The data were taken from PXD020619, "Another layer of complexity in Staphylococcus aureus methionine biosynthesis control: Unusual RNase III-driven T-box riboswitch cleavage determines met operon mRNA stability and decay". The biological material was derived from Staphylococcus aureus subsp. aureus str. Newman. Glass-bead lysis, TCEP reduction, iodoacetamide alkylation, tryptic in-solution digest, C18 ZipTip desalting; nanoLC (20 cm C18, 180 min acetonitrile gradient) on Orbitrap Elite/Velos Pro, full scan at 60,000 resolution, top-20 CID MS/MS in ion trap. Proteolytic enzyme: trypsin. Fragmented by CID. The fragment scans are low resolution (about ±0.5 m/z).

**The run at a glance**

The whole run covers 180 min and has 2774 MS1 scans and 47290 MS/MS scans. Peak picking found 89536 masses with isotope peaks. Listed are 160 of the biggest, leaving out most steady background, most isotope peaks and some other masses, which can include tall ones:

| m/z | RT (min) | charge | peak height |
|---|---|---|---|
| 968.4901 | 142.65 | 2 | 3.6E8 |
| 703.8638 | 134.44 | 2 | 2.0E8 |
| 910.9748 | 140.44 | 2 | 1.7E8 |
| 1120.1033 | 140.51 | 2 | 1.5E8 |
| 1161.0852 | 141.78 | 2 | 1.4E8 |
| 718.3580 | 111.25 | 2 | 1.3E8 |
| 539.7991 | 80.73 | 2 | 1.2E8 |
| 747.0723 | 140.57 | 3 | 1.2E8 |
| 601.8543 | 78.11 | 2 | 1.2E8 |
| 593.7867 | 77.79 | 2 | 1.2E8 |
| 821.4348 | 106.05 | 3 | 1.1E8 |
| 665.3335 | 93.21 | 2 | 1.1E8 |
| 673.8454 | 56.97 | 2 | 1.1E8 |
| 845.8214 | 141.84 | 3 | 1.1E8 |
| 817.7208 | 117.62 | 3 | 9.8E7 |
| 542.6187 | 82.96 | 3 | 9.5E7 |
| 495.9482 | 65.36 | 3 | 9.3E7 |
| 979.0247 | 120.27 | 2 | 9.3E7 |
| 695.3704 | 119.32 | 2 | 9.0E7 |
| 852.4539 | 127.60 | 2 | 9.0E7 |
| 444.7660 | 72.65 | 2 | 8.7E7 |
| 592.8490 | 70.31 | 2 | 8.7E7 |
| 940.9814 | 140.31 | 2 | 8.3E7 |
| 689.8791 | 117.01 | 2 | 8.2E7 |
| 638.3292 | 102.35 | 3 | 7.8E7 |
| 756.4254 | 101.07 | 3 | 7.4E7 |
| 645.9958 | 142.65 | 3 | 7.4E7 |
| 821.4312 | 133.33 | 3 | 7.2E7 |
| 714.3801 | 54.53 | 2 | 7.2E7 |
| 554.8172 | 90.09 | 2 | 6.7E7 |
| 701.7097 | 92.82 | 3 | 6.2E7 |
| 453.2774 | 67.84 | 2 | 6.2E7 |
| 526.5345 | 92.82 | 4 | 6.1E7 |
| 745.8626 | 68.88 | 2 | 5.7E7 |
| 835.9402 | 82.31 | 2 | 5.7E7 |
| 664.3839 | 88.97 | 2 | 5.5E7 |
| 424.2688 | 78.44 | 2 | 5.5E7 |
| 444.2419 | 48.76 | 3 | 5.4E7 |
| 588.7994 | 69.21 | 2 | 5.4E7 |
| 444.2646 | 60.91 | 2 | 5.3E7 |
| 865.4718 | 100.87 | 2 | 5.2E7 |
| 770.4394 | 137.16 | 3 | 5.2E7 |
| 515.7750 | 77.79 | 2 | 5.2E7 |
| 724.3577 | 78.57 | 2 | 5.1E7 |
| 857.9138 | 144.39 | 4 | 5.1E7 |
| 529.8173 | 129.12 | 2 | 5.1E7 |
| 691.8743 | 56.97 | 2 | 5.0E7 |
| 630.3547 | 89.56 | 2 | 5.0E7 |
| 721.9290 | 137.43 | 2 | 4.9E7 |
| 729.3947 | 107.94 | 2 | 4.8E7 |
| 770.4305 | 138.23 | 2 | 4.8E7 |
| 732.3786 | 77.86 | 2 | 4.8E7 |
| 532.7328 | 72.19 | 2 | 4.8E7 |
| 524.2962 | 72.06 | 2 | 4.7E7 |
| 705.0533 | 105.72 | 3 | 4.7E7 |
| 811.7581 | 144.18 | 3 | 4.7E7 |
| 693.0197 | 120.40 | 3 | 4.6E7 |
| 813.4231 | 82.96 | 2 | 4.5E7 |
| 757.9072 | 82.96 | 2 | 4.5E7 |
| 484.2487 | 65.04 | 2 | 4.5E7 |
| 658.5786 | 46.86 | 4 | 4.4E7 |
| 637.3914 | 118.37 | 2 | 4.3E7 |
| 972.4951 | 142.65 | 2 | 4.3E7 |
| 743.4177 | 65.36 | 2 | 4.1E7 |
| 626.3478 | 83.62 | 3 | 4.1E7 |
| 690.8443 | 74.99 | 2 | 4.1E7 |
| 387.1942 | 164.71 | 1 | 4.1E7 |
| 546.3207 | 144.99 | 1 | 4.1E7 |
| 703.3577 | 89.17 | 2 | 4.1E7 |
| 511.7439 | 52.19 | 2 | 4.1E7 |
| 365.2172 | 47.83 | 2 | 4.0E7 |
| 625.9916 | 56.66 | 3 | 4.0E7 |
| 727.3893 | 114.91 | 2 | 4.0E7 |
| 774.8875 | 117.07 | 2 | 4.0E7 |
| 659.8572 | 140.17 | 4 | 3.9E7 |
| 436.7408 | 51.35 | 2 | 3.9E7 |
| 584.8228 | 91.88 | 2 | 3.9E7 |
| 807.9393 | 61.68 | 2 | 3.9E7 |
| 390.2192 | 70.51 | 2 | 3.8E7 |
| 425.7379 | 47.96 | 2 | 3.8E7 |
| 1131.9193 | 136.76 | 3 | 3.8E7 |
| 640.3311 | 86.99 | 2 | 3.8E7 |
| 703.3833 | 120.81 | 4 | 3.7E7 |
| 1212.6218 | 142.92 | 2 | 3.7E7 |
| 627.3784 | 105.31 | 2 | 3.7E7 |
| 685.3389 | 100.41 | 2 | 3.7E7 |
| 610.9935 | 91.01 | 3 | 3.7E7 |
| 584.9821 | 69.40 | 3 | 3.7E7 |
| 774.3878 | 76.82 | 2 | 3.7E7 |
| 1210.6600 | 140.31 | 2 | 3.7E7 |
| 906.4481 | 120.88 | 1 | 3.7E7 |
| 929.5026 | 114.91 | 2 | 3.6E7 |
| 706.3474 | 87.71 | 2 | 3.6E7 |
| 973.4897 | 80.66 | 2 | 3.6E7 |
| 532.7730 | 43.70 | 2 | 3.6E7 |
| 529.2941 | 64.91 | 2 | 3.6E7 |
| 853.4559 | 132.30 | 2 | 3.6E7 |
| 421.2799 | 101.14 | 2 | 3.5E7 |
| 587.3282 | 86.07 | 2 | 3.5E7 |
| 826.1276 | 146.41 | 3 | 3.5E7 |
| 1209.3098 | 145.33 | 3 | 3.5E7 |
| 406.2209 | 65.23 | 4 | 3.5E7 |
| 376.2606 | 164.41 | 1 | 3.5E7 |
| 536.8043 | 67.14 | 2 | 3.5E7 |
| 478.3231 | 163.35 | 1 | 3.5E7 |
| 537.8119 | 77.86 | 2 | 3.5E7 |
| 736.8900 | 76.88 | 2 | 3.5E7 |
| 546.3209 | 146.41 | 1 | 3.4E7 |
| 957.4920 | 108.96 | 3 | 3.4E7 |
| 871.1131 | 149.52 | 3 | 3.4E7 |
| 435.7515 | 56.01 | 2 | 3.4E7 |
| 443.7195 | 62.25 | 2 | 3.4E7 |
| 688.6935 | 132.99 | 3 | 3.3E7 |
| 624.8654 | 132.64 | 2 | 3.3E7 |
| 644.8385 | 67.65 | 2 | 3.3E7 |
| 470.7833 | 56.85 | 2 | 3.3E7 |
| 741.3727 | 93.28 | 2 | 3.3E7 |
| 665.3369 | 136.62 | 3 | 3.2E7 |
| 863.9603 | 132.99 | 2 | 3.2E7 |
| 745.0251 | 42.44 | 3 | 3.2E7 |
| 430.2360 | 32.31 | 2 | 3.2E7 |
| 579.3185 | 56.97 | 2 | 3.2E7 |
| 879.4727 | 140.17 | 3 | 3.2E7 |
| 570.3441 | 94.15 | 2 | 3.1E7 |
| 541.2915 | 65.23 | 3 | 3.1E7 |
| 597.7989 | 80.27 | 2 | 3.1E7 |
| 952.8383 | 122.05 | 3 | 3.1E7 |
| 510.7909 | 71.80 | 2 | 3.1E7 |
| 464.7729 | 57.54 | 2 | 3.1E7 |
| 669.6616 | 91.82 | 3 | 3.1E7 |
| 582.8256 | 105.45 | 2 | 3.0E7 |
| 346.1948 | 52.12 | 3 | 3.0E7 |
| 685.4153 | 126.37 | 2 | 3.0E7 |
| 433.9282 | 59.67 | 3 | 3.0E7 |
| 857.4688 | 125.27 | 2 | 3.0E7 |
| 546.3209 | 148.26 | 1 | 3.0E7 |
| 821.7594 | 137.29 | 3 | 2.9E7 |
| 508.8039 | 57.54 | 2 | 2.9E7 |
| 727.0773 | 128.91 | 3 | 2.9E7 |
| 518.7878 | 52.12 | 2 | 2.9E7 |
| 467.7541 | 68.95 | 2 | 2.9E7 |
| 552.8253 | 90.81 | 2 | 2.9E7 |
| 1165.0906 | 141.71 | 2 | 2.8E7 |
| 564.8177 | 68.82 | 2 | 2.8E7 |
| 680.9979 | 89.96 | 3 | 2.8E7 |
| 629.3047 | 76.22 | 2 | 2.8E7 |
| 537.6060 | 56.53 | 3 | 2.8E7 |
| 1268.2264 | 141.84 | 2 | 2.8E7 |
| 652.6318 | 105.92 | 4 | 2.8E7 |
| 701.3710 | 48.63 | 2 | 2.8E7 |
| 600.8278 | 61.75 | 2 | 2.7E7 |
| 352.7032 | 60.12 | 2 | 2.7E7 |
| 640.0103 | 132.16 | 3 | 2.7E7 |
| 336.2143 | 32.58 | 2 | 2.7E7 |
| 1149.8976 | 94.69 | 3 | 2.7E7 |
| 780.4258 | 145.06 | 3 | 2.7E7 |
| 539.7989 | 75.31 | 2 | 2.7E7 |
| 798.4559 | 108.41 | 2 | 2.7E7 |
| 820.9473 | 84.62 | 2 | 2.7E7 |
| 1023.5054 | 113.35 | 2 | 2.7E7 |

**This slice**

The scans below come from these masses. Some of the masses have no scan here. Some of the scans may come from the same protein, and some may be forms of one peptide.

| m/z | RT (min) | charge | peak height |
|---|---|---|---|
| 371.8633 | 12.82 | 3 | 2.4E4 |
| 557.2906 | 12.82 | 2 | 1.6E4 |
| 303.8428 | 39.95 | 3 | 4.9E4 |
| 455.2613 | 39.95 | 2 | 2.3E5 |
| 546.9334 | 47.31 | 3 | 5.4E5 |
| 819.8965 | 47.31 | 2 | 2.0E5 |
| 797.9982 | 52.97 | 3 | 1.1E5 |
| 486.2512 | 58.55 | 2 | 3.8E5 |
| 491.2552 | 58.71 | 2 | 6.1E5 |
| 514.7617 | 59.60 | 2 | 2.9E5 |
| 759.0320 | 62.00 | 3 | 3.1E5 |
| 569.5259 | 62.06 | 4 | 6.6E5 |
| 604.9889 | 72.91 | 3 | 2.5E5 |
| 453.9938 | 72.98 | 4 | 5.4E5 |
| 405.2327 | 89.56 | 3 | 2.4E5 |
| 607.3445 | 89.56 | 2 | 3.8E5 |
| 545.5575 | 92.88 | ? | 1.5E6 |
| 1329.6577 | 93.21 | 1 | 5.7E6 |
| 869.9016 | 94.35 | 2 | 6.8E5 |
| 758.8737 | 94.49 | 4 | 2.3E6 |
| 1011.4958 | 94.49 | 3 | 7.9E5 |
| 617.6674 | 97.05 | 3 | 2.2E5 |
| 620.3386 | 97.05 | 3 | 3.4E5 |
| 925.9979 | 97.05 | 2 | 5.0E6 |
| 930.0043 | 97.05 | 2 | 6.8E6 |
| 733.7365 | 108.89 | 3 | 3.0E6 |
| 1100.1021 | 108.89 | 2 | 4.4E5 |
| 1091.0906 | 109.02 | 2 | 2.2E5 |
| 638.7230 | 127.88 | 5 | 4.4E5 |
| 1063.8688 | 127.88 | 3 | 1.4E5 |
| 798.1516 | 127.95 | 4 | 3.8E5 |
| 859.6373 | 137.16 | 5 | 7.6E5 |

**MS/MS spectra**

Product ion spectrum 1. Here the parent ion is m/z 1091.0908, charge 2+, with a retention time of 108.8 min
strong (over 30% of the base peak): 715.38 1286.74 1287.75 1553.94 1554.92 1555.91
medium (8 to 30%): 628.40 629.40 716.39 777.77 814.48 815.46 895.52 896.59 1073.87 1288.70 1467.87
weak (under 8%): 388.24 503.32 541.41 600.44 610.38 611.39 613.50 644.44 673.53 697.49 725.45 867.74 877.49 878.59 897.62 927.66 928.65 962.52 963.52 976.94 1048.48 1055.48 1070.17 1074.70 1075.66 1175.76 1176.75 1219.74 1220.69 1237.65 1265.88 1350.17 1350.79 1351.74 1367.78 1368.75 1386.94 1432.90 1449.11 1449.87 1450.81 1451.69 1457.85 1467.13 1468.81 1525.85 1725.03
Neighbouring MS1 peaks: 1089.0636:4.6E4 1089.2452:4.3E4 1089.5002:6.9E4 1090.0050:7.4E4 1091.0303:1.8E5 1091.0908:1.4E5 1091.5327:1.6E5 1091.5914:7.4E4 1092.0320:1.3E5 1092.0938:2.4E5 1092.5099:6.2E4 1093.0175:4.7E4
Hits:
1. SKELGIPGIPNIC[Carbamidomethyl]ESVQIAR 90%
From: Dihydroorotase (pyrC, P65905)
Marked peaks: a6 = 600.44, b6-H2O = 610.38, b6 = 628.40, b6 13C = 629.40, y6 = 673.53, a7 = 697.49, b7 = 725.45, y14²⁺ = 777.77, a9 = 867.74, b9-H2O = 877.49, b9 = 895.52, y8 = 962.52, y8 13C = 963.52, y9 = 1075.66, b12 = 1219.74, y11 = 1286.74, y14 = 1553.94

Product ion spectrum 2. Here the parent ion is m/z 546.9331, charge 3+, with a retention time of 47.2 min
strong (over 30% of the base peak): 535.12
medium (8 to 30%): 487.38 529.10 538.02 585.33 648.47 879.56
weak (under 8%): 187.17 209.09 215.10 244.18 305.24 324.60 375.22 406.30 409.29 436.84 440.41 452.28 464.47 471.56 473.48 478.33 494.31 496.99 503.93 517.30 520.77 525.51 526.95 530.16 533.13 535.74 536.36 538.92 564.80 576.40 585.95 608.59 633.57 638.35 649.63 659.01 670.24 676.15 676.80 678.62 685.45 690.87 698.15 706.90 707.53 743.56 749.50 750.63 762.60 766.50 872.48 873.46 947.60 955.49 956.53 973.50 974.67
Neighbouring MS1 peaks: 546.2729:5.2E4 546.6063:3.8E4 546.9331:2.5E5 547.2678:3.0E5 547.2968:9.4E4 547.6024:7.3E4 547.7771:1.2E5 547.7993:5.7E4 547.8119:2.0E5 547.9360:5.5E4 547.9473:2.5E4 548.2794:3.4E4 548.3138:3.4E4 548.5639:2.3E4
Hits:
1. EPGGEYKETIETGTK 99%
From: Dihydroorotase (pyrC, P65905)
Marked peaks: y4 = 406.30, b5-H2O = 452.28, b9-H2O²⁺ = 487.38, y5-H2O = 517.30, y5 = 535.12, y10²⁺ = 585.33, y6 = 648.47, y6 13C = 649.63, y12²⁺ = 678.62, y13²⁺ = 706.90, y7 = 749.50, y7 13C = 750.63

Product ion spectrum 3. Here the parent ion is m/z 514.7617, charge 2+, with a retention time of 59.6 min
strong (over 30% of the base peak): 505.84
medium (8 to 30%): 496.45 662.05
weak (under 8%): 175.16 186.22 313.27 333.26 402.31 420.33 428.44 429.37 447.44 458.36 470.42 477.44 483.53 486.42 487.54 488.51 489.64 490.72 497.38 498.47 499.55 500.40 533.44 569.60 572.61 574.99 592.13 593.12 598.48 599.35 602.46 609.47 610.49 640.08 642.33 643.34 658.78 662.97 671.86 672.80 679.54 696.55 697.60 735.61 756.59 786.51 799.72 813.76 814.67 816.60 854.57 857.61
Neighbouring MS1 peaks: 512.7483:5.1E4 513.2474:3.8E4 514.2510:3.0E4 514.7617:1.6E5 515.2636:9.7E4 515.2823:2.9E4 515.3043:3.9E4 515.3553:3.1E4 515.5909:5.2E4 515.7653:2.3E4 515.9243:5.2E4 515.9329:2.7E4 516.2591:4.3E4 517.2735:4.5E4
Hits:
1. [Carbamidomethyl]-GGTFLYSAR 70%
From: ATP-dependent 6-phosphofructokinase (pfkA, A6QHN3), if the peptide is right
Marked peaks: y3 = 333.26, b4-H2O = 402.31, b4 = 420.33, y4 = 496.45, precursor-H2O²⁺ = 505.84, y5 = 609.47, y5 13C = 610.49, y6 = 756.59

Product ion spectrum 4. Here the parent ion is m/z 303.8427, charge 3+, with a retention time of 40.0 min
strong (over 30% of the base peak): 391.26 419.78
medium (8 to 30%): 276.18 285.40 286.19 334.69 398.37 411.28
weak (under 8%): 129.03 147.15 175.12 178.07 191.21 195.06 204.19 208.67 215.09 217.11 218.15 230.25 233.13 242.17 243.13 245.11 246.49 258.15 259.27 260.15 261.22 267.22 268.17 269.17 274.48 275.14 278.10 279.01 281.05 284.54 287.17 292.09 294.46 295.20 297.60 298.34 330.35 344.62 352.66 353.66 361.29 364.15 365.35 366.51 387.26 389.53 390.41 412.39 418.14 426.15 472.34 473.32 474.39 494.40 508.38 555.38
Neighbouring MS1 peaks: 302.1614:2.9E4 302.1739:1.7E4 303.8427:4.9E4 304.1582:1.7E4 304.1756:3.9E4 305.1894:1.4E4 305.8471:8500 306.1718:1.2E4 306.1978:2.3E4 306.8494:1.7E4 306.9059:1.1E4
Hits:
1. AGLLHDVGK 98%
From: Ribonuclease Y (rny, A6QGI5)
Marked peaks: y1 = 147.15, y2 = 204.19, b3 = 242.17, y3-NH3 = 286.19, y6²⁺ = 334.69, y7²⁺ = 391.26, y4 = 418.14, y8²⁺ = 419.78, y5 = 555.38

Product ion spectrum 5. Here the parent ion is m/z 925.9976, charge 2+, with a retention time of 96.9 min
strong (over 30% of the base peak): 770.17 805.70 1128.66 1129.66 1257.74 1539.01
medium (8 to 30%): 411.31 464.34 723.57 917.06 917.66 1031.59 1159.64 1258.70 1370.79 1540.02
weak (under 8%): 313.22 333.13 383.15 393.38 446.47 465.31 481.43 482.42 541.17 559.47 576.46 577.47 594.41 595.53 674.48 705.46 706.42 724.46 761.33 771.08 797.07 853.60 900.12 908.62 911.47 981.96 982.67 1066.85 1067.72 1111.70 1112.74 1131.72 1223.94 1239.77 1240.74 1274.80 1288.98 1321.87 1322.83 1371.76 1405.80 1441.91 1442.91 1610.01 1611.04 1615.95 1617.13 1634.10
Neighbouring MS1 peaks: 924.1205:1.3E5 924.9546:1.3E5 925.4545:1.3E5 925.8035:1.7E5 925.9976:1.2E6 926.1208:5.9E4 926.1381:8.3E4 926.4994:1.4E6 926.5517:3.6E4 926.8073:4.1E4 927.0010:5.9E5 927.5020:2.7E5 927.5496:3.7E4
Hits:
1. QIAPAIEPSNGVDIIDAK 99%
From: Dihydroorotase (pyrC, P65905)
Marked peaks: b3 = 313.22, y3 = 333.13, b4-NH3 = 393.38, y4 = 446.47, b5-NH3 = 464.34, b5-NH3 13C = 465.31, b5 = 481.43, y5 = 559.47, b6-H2O = 576.46, b6-NH3 = 577.47, b6 = 594.41, b6 13C = 595.53, y6 = 674.48, b7-H2O = 705.46, b7 = 723.57, b7 13C = 724.46, y15²⁺ = 770.17, y16²⁺ = 805.70, precursor-H2O²⁺ = 917.06, y10 = 1031.59, y11-NH3 = 1111.70, y11 = 1128.66, y11 13C = 1129.66, b12-H2O = 1159.64, y12-H2O = 1239.77, y12 = 1257.74, y12 13C = 1258.70, b13-H2O = 1274.80, y13 = 1370.79, y13 13C = 1371.76, b14 = 1405.80, y14 = 1441.91, y14 13C = 1442.91, y15 = 1539.01, y15 13C = 1540.02, y16 = 1610.01, y16 13C = 1611.04, b16-H2O = 1615.95

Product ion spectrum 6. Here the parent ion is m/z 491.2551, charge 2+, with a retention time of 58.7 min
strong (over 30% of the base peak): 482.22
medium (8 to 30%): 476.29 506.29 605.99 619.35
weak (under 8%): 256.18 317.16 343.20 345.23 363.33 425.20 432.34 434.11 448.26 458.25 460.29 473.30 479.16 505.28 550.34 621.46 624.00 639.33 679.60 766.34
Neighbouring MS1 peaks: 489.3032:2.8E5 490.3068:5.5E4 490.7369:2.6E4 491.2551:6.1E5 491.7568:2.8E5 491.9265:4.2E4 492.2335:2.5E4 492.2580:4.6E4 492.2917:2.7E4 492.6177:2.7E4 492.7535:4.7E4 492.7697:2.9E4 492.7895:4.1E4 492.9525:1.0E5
Hits:
1. GGTFLYSAR[Label:13C(6)15N(4)] 99%
From: ATP-dependent 6-phosphofructokinase (pfkA, A6QHN3)
Marked peaks: y2 = 256.18, y3 = 343.20, b4-H2O = 345.23, y7-H2O²⁺ = 425.20, b5-H2O = 458.25, b5 = 476.29, precursor-H2O²⁺ = 482.22, y4 = 506.29, y5 = 619.35, b6-H2O = 621.46, b6 = 639.33, y6 = 766.34

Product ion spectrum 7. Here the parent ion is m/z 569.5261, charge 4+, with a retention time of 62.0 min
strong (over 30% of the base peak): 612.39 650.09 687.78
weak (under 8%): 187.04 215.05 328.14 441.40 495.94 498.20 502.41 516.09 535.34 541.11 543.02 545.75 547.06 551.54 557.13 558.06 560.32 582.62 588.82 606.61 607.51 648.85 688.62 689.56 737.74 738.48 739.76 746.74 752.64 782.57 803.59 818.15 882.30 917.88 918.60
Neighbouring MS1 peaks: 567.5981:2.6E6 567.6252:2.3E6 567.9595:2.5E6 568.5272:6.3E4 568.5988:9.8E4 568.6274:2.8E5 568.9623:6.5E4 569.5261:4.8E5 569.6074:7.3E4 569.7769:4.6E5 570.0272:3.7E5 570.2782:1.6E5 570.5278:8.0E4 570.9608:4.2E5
Hits:
1. DVLLAEAAGC[Carbamidomethyl]HYHVC[Carbamidomethyl]HVSTK[Label:13C(6)15N(2)] 90%
From: Dihydroorotase (pyrC, P65905)
Marked peaks: a2 = 187.04, b2 = 215.05, b3 = 328.14, y15³⁺ = 588.82, y16³⁺ or b16³⁺ = 612.39, y17³⁺ = 650.09, y18³⁺ = 687.78, y12²⁺ = 746.74, y14²⁺ = 818.15

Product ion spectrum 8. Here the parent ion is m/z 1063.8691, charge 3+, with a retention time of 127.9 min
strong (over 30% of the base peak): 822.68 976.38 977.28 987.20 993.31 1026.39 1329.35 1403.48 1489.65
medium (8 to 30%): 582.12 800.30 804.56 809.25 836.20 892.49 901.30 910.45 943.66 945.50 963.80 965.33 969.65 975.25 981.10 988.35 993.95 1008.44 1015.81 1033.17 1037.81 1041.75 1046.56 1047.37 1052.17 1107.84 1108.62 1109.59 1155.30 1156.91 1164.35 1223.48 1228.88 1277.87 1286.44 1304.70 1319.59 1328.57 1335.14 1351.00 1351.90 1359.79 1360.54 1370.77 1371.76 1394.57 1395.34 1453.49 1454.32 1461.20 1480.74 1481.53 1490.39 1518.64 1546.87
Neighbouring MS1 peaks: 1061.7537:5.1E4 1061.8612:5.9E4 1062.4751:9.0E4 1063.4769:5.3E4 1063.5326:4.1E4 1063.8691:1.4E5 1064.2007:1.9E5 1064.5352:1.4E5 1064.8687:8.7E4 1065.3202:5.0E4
Hits:
1. IVATSFDEIFDGK[Label:13C(6)15N(2)]DHK[Label:13C(6)15N(2)]FDYSLYELANK[Label:13C(6)15N(2)] 99%
From: ATP-dependent 6-phosphofructokinase (pfkA, A6QHN3)
Marked peaks: y13²⁺ = 822.68, b16²⁺ = 910.45, y8 = 945.50, y24³⁺ = 969.65, b9 or y16²⁺ = 976.38, y25³⁺ = 993.31, y26³⁺ = 1026.39, b18²⁺ = 1041.75, y18²⁺ = 1107.84, y19²⁺ = 1164.35, y10 or b21²⁺ = 1223.48, y20²⁺ = 1228.88, y21²⁺ = 1286.44, b22²⁺ = 1304.70, y22²⁺ = 1359.79, y11 = 1370.77, y23²⁺ = 1403.48, b25²⁺ = 1461.20, y25²⁺ = 1489.65, b14 = 1546.87

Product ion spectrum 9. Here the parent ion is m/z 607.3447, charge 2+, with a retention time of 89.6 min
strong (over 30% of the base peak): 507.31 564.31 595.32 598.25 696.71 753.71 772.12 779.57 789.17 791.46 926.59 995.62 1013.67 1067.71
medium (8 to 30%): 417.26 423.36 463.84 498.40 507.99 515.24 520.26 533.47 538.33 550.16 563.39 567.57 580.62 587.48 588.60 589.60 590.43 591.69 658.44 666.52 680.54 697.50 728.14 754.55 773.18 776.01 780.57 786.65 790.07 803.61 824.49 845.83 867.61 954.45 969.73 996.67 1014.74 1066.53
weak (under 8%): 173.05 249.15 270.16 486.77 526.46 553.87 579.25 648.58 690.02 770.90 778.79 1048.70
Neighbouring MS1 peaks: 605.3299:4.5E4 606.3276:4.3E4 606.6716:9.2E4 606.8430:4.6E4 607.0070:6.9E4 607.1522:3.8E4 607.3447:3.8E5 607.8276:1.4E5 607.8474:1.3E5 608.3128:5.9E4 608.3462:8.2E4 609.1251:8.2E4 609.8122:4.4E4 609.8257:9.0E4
Hits:
1. SLSFIKDYIK 99%
From: Alanine--tRNA ligase (alaS, A6QHF9)
Marked peaks: b3-H2O = 270.16, b4-H2O = 417.26, y3 = 423.36, y7²⁺ = 463.84, y8²⁺ = 507.31, y4 = 538.33, y9²⁺ = 564.31, precursor-H2O²⁺ = 598.25, b6-H2O = 658.44, y5 = 666.52, y6 = 779.57, y6 13C = 780.57, b7 = 791.46, y7 = 926.59, b8 = 954.45, y8 = 1013.67, y8 13C = 1014.74, b9 = 1067.71

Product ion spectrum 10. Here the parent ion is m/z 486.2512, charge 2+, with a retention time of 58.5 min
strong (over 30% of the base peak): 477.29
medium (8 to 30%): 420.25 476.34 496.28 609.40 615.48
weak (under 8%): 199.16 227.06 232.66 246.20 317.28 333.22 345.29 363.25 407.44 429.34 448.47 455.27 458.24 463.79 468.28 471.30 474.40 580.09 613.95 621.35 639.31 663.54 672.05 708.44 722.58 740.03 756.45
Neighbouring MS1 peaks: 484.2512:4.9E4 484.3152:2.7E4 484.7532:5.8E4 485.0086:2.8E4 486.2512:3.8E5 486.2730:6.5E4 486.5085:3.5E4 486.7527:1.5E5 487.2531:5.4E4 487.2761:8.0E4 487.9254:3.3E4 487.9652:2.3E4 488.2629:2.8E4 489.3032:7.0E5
Compared with scan 6, the neutral mass is about 10.01 Da lighter. The peaks in common include that scan's b5 and b6. Shifted by that mass: that scan's y2 to 246.20, y3 to 333.22, y4 to 496.28, y5 to 609.40, y6 to 756.45.
Hits:
1. GGTFLYSAR 99%
From: ATP-dependent 6-phosphofructokinase (pfkA, A6QHN3)
Marked peaks: y2 = 246.20, y3 = 333.22, b4-H2O = 345.29, b4 = 363.25, y7-H2O²⁺ = 420.25, y7²⁺ = 429.34, b5-H2O = 458.24, b5 = 476.34, precursor-H2O²⁺ = 477.29, y4 = 496.28, y5 = 609.40, b6-H2O = 621.35, b6 = 639.31, y6 = 756.45

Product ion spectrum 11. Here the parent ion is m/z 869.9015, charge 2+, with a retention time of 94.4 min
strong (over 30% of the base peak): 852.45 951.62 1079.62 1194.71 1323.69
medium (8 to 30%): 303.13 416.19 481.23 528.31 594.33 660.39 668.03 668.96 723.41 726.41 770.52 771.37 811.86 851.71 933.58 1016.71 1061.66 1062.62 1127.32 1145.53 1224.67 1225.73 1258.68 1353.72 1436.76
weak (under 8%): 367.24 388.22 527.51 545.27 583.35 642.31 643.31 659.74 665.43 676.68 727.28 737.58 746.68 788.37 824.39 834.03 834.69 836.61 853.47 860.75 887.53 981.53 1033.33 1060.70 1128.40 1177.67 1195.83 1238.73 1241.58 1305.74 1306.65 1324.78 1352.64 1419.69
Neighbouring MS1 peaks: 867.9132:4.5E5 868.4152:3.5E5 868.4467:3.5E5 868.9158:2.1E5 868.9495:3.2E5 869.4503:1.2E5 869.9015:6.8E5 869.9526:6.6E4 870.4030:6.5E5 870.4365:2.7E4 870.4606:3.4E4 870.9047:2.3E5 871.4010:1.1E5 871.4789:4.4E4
Hits:
1. MGNIEDQVEEINGYK 99%
From: Alanine--tRNA ligase (alaS, A6QHF9)
Marked peaks: b3 = 303.13, y3 = 367.24, a4 = 388.22, b4 = 416.19, y4 = 481.23, b5-NH3 = 528.31, b5 = 545.27, y5 = 594.33, b6-H2O = 642.31, b6 = 660.39, y6 = 723.41, b7-H2O = 770.52, b7 = 788.37, y7 = 852.45, y7 13C = 853.47, b8 = 887.53, y8-H2O = 933.58, y8 = 951.62, b9 = 1016.71, y9-H2O = 1061.66, y9-NH3 = 1062.62, y9 = 1079.62, b10 = 1145.53, y10-NH3 = 1177.67, y10 = 1194.71, y10 13C = 1195.83, b11-NH3 = 1241.58, b11 = 1258.68, y11-H2O = 1305.74, y11 = 1323.69, y11 13C = 1324.78, y12-NH3 = 1419.69, y12 = 1436.76

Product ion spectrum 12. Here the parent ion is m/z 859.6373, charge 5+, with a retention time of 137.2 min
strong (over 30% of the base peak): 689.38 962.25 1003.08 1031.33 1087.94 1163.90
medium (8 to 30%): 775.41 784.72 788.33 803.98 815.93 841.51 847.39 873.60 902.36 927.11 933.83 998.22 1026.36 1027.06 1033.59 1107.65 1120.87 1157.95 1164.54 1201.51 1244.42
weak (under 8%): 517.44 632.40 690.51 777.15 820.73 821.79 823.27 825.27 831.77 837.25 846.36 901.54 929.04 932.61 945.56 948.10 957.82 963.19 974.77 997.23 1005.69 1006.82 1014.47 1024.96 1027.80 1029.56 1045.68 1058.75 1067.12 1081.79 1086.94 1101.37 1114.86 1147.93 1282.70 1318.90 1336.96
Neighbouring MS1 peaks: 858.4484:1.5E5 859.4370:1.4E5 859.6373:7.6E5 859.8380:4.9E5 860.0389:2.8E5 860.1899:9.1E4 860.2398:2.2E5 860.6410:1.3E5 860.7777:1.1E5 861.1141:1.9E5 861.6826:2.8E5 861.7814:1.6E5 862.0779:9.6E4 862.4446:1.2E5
Hits:
1. TAIYNEIEVYGVYHGYQGLLNDDIHKLELGSVGDTIQR via the M+1 peak 98%
From: ATP-dependent 6-phosphofructokinase (pfkA, A6QHN3)
Marked peaks: y5 = 632.40, y6 = 689.38, y6 13C = 690.51, y7 or b7-NH3 = 788.33, y25³⁺ = 927.11, y9 = 932.61, b26³⁺ = 1003.08, b9 = 1033.59, y10 = 1045.68, y29³⁺ = 1087.94, y30³⁺ = 1120.87, y31³⁺ = 1163.90, y32³⁺ = 1201.51, y33³⁺ = 1244.42

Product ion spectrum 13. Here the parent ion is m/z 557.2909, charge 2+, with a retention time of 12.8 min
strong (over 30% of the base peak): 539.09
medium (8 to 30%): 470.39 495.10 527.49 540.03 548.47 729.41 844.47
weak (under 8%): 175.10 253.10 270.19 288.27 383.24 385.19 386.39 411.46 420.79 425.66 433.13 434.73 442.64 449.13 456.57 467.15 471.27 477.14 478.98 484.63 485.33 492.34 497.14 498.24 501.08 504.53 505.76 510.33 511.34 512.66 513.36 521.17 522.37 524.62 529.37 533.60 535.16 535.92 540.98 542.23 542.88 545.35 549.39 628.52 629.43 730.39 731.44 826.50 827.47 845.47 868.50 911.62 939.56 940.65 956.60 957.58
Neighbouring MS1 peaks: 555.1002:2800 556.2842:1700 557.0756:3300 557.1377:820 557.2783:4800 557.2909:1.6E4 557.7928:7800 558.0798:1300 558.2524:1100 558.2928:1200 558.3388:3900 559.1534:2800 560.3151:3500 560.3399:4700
Hits:
1. IRDTASSHAR 99%
From: ATP-dependent 6-phosphofructokinase (pfkA, A6QHN3)
Marked peaks: y1 = 175.10, b2-NH3 = 253.10, b3 = 385.19, y4 = 470.39, y4 13C = 471.27, a5 = 529.37, precursor-H2O²⁺ = 548.47, y7 = 729.41, y7 13C = 730.39, y8-H2O = 826.50, y8-NH3 = 827.47, y8 = 844.47, y8 13C = 845.47, b8 = 868.50, b9 = 939.56, b9 13C = 940.65

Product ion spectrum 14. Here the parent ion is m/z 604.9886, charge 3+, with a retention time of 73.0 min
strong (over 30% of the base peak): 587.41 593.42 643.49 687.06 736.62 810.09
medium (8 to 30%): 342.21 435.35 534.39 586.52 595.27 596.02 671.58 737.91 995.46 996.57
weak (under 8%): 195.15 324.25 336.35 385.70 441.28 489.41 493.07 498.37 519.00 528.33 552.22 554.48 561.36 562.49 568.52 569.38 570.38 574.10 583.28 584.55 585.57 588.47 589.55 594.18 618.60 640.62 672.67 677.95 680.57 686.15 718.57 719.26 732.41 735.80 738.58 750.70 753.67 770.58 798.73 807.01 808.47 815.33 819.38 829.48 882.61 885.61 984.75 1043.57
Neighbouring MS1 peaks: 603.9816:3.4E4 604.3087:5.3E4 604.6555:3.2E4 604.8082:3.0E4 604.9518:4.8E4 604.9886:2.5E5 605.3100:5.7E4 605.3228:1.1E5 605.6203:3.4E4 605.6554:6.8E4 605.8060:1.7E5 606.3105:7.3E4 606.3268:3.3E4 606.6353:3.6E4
Hits:
1. GHFVSPGFVDVHVHLR[Label:13C(6)15N(4)] 99%
From: Dihydroorotase (pyrC, P65905)
Marked peaks: b2 = 195.15, b3-H2O = 324.25, b3 = 342.21, y3 = 435.35, b4 = 441.28, b5 = 528.33, y4 = 534.39, y10²⁺ = 595.27, y11²⁺ = 643.49, y5 = 671.58, y5 13C = 672.67, y12²⁺ = 687.06, y13²⁺ = 736.62, y6 = 770.58, y14²⁺ = 810.09, b8 = 829.48, y7 = 885.61, y8 = 984.75, b10 = 1043.57

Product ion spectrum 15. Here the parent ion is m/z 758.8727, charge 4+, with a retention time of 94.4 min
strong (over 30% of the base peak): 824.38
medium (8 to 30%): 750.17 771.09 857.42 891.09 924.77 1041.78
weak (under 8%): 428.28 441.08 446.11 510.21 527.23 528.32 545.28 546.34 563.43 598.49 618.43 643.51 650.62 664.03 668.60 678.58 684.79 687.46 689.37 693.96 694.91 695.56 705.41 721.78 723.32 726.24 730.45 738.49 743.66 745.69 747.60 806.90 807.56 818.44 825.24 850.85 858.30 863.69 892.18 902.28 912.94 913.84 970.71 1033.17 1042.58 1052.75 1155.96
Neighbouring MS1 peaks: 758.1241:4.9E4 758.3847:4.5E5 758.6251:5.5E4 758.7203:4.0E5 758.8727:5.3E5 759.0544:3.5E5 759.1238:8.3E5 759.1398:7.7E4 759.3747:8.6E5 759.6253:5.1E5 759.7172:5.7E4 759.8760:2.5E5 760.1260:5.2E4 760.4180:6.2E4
Hits:
1. GGFTTVC[Carbamidomethyl]PMPNTR[Label:13C(6)15N(4)]PVPDSVEHFEALQK[Label:13C(6)15N(2)] 90%
From: Dihydroorotase (pyrC, P65905)
Marked peaks: b6-H2O = 545.28, b6-H2O 13C = 546.34, y10²⁺ = 598.49, y18³⁺ = 694.91, b7-H2O = 705.41, y20³⁺ = 771.09, y21³⁺ = 824.38, y22³⁺ = 857.42, y23³⁺ = 891.09, y24³⁺ = 924.77, y18²⁺ = 1041.78, y20²⁺ = 1155.96

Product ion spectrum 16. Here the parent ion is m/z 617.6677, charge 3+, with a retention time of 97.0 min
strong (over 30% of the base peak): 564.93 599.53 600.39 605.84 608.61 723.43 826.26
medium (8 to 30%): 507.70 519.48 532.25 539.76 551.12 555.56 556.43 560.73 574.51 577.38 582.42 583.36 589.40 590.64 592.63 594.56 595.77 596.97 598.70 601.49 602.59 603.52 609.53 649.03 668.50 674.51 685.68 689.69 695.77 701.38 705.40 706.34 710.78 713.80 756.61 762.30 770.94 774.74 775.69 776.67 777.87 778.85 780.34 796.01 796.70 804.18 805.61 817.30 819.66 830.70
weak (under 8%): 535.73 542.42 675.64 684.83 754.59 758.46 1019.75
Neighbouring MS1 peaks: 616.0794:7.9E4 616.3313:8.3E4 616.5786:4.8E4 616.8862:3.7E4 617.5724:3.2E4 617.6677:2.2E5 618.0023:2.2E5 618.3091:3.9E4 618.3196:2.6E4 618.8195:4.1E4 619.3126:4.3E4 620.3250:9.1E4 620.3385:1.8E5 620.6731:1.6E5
Same neutral mass as scan 5, at another charge and at about the same time. Recurring here: that scan's b6, b7, y6 and y16²⁺.
Hits:
1. QIAPAIEPSNGVDIIDAK 90%
From: Dihydroorotase (pyrC, P65905)
Marked peaks: y5-NH3 = 542.42, y11²⁺ = 564.93, b12²⁺ = 589.40, b6 = 594.56, y6 = 674.51, y6 13C = 675.64, b7 = 723.43, y16²⁺ = 805.61, y8 = 830.70

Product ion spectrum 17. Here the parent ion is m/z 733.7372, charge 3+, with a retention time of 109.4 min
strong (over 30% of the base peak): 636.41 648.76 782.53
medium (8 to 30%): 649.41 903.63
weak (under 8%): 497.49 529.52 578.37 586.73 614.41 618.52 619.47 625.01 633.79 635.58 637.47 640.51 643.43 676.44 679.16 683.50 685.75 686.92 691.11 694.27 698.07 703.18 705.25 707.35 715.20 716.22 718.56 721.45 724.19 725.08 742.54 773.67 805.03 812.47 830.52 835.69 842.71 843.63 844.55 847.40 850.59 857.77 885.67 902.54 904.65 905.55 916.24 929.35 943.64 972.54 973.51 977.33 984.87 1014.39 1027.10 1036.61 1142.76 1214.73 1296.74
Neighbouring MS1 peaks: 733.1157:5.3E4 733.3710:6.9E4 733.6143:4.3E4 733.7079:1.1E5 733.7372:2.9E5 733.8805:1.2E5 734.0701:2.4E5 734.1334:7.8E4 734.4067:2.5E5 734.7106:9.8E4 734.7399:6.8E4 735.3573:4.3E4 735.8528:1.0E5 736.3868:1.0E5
Hits:
1. SK[Label:13C(6)15N(2)]ELGIPGIPNIC[Carbamidomethyl]ESVQIAR[Label:13C(6)15N(4)] 90%
From: Dihydroorotase (pyrC, P65905)
Marked peaks: y4 = 497.49, y5-H2O = 578.37, b6 = 636.41, b6 13C = 637.47, y11²⁺ = 648.76, y6 = 683.50, y14²⁺ = 782.53, y7 = 812.47, b9 = 903.63, b9 13C = 904.65, y11 = 1296.74

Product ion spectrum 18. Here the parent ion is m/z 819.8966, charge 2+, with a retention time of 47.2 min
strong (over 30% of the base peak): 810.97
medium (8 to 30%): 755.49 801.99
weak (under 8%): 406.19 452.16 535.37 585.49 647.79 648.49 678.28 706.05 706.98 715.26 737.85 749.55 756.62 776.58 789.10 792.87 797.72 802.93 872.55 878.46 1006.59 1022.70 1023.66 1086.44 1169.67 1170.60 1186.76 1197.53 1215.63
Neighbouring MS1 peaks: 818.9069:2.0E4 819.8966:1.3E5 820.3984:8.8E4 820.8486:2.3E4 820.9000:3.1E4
The same neutral mass as scan 2, in a different charge state and at about the same time. Recurring here: that scan's y4, y5, y6, y7, y10²⁺ and y13²⁺.
Hits:
1. EPGGEYKETIETGTK 99%
From: Dihydroorotase (pyrC, P65905)
Marked peaks: y4 = 406.19, b5-H2O = 452.16, y5 = 535.37, y10²⁺ = 585.49, y6 = 648.49, y13²⁺ = 706.98, y7 = 749.55, y14²⁺ = 755.49, precursor-H2O²⁺ = 810.97, y8 = 878.46, y9 = 1006.59, y10 = 1169.67, y10 13C = 1170.60, b11-H2O = 1215.63

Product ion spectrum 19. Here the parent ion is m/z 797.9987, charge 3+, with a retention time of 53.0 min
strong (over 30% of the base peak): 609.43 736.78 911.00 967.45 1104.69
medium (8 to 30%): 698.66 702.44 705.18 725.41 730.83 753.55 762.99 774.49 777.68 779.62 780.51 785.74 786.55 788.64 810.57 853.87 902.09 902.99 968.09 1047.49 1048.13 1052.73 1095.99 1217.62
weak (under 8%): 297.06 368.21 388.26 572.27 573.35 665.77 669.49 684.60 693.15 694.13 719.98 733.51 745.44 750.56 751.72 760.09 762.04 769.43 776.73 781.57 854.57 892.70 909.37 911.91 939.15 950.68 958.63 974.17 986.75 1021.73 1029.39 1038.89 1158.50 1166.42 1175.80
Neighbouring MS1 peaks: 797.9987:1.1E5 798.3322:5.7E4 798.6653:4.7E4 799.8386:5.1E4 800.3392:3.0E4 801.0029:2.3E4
Hits:
1. AINC[Carbamidomethyl]LNSTDGEPC[Carbamidomethyl]NEC[Carbamidomethyl]HIC[Carbamidomethyl]K 99%
From: DNA-directed DNA polymerase (dnaX, A0A0H3K6D2)
Marked peaks: b5 = 572.27, y9²⁺ = 609.43, y17³⁺ = 698.66, y11²⁺ = 702.44, y18³⁺ = 736.78, y12²⁺ = 760.09, y13²⁺ = 810.57, y14²⁺ = 853.87, y15-H2O²⁺ = 902.09, b16-H2O²⁺ = 909.37, y15²⁺ = 911.00, y16²⁺ = 967.45, y17²⁺ = 1047.49, y18²⁺ = 1104.69, b11-NH3 = 1158.50, y9 = 1217.62

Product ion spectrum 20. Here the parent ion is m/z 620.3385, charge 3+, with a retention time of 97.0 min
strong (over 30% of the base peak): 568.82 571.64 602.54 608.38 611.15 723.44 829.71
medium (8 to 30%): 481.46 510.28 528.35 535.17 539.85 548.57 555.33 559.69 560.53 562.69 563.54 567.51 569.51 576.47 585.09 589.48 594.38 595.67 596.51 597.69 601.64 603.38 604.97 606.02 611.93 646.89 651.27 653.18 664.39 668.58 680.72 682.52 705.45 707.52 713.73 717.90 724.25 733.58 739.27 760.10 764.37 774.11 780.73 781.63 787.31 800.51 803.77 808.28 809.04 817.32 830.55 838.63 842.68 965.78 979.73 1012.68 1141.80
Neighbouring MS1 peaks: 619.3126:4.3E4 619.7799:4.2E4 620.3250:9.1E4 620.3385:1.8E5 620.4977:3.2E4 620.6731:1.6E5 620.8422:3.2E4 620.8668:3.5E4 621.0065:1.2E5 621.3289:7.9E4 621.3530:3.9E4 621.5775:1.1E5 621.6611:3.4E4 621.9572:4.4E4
Against scan 16, this peptide measures about 8.01 Da heavier. Shared peaks include scan 16's b6, b7 and b12²⁺. Shifted by that mass, divided by the ion's charge: that scan's y6 to 682.52, y8 to 838.63, y11²⁺ to 568.82.
Hits:
1. QIAPAIEPSNGVDIIDAK[Label:13C(6)15N(2)] 99%
From: Dihydroorotase (pyrC, P65905)
Marked peaks: b5 = 481.46, b11²⁺ = 539.85, y5 = 567.51, y11²⁺ = 568.82, b6-H2O = 576.47, b12²⁺ = 589.48, b6 = 594.38, b13²⁺ = 646.89, y6 = 682.52, b7 = 723.44, b7 13C = 724.25, b15²⁺ = 760.10, y15²⁺ = 774.11, y7 = 781.63, y8 = 838.63

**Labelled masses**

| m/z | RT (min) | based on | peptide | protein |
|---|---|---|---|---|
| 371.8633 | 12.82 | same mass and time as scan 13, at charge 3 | IRDTASSHAR | pfkA |
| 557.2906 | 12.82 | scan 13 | IRDTASSHAR | pfkA |
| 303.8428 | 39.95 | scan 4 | AGLLHDVGK | rny |
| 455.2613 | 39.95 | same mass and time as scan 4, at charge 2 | AGLLHDVGK | rny |
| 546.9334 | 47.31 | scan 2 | EPGGEYKETIETGTK | pyrC |
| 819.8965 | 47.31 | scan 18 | EPGGEYKETIETGTK | pyrC |
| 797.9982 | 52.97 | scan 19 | AINC[Carbamidomethyl]LNSTDGEPC[Carbamidomethyl]NEC[Carbamidomethyl]HIC[Carbamidomethyl]K | dnaX |
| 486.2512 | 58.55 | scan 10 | GGTFLYSAR | pfkA |
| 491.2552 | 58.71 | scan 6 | GGTFLYSAR[Label:13C(6)15N(4)] | pfkA |
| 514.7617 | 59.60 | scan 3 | [Carbamidomethyl]-GGTFLYSAR (uncertain) | pfkA, if the peptide is right |
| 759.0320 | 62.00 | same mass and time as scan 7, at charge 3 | DVLLAEAAGC[Carbamidomethyl]HYHVC[Carbamidomethyl]HVSTK[Label:13C(6)15N(2)] | pyrC |
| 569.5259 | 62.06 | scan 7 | DVLLAEAAGC[Carbamidomethyl]HYHVC[Carbamidomethyl]HVSTK[Label:13C(6)15N(2)] | pyrC |
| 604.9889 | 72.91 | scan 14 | GHFVSPGFVDVHVHLR[Label:13C(6)15N(4)] | pyrC |
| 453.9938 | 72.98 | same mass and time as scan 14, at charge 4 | GHFVSPGFVDVHVHLR[Label:13C(6)15N(4)] | pyrC |
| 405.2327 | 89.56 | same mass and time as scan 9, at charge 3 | SLSFIKDYIK | alaS |
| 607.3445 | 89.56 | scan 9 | SLSFIKDYIK | alaS |
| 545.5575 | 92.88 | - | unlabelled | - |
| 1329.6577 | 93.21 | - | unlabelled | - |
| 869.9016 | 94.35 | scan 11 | MGNIEDQVEEINGYK | alaS |
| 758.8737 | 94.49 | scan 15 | GGFTTVC[Carbamidomethyl]PMPNTR[Label:13C(6)15N(4)]PVPDSVEHFEALQK[Label:13C(6)15N(2)] | pyrC |
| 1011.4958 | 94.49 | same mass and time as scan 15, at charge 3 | GGFTTVC[Carbamidomethyl]PMPNTR[Label:13C(6)15N(4)]PVPDSVEHFEALQK[Label:13C(6)15N(2)] | pyrC |
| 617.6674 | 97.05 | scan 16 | QIAPAIEPSNGVDIIDAK | pyrC |
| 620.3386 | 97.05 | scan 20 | QIAPAIEPSNGVDIIDAK[Label:13C(6)15N(2)] | pyrC |
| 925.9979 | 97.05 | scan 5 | QIAPAIEPSNGVDIIDAK | pyrC |
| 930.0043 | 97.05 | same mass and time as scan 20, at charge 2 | QIAPAIEPSNGVDIIDAK[Label:13C(6)15N(2)] | pyrC |
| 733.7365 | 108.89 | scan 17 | SK[Label:13C(6)15N(2)]ELGIPGIPNIC[Carbamidomethyl]ESVQIAR[Label:13C(6)15N(4)] | pyrC |
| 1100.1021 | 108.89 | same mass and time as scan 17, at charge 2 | SK[Label:13C(6)15N(2)]ELGIPGIPNIC[Carbamidomethyl]ESVQIAR[Label:13C(6)15N(4)] | pyrC |
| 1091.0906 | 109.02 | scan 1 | SKELGIPGIPNIC[Carbamidomethyl]ESVQIAR | pyrC |
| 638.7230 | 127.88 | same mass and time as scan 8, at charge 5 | IVATSFDEIFDGK[Label:13C(6)15N(2)]DHK[Label:13C(6)15N(2)]FDYSLYELANK[Label:13C(6)15N(2)] | pfkA |
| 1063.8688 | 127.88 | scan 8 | IVATSFDEIFDGK[Label:13C(6)15N(2)]DHK[Label:13C(6)15N(2)]FDYSLYELANK[Label:13C(6)15N(2)] | pfkA |
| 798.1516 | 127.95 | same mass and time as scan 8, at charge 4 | IVATSFDEIFDGK[Label:13C(6)15N(2)]DHK[Label:13C(6)15N(2)]FDYSLYELANK[Label:13C(6)15N(2)] | pfkA |
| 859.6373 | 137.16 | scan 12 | TAIYNEIEVYGVYHGYQGLLNDDIHKLELGSVGDTIQR via the M+1 peak | pfkA |

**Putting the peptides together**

- Scans 1, 2, 5, 7, 14, 15, 16, 17, 18 and 20: 6 peptides of Dihydroorotase (pyrC, P65905). These scans cover residues 29-77, 82-108 and 195-234 of its 424 residues.
- Scans 6, 8, 10, 12 and 13: 4 peptides of ATP-dependent 6-phosphofructokinase (pfkA, A6QHN3). These scans cover residues 26-72, 155-164 and 293-319 of its 322 residues. Scan 3 may belong here too.
- Scans 9 and 11: 2 peptides of Alanine--tRNA ligase (alaS, A6QHF9). These scans cover residues 760-774 and 865-874 of its 876 residues.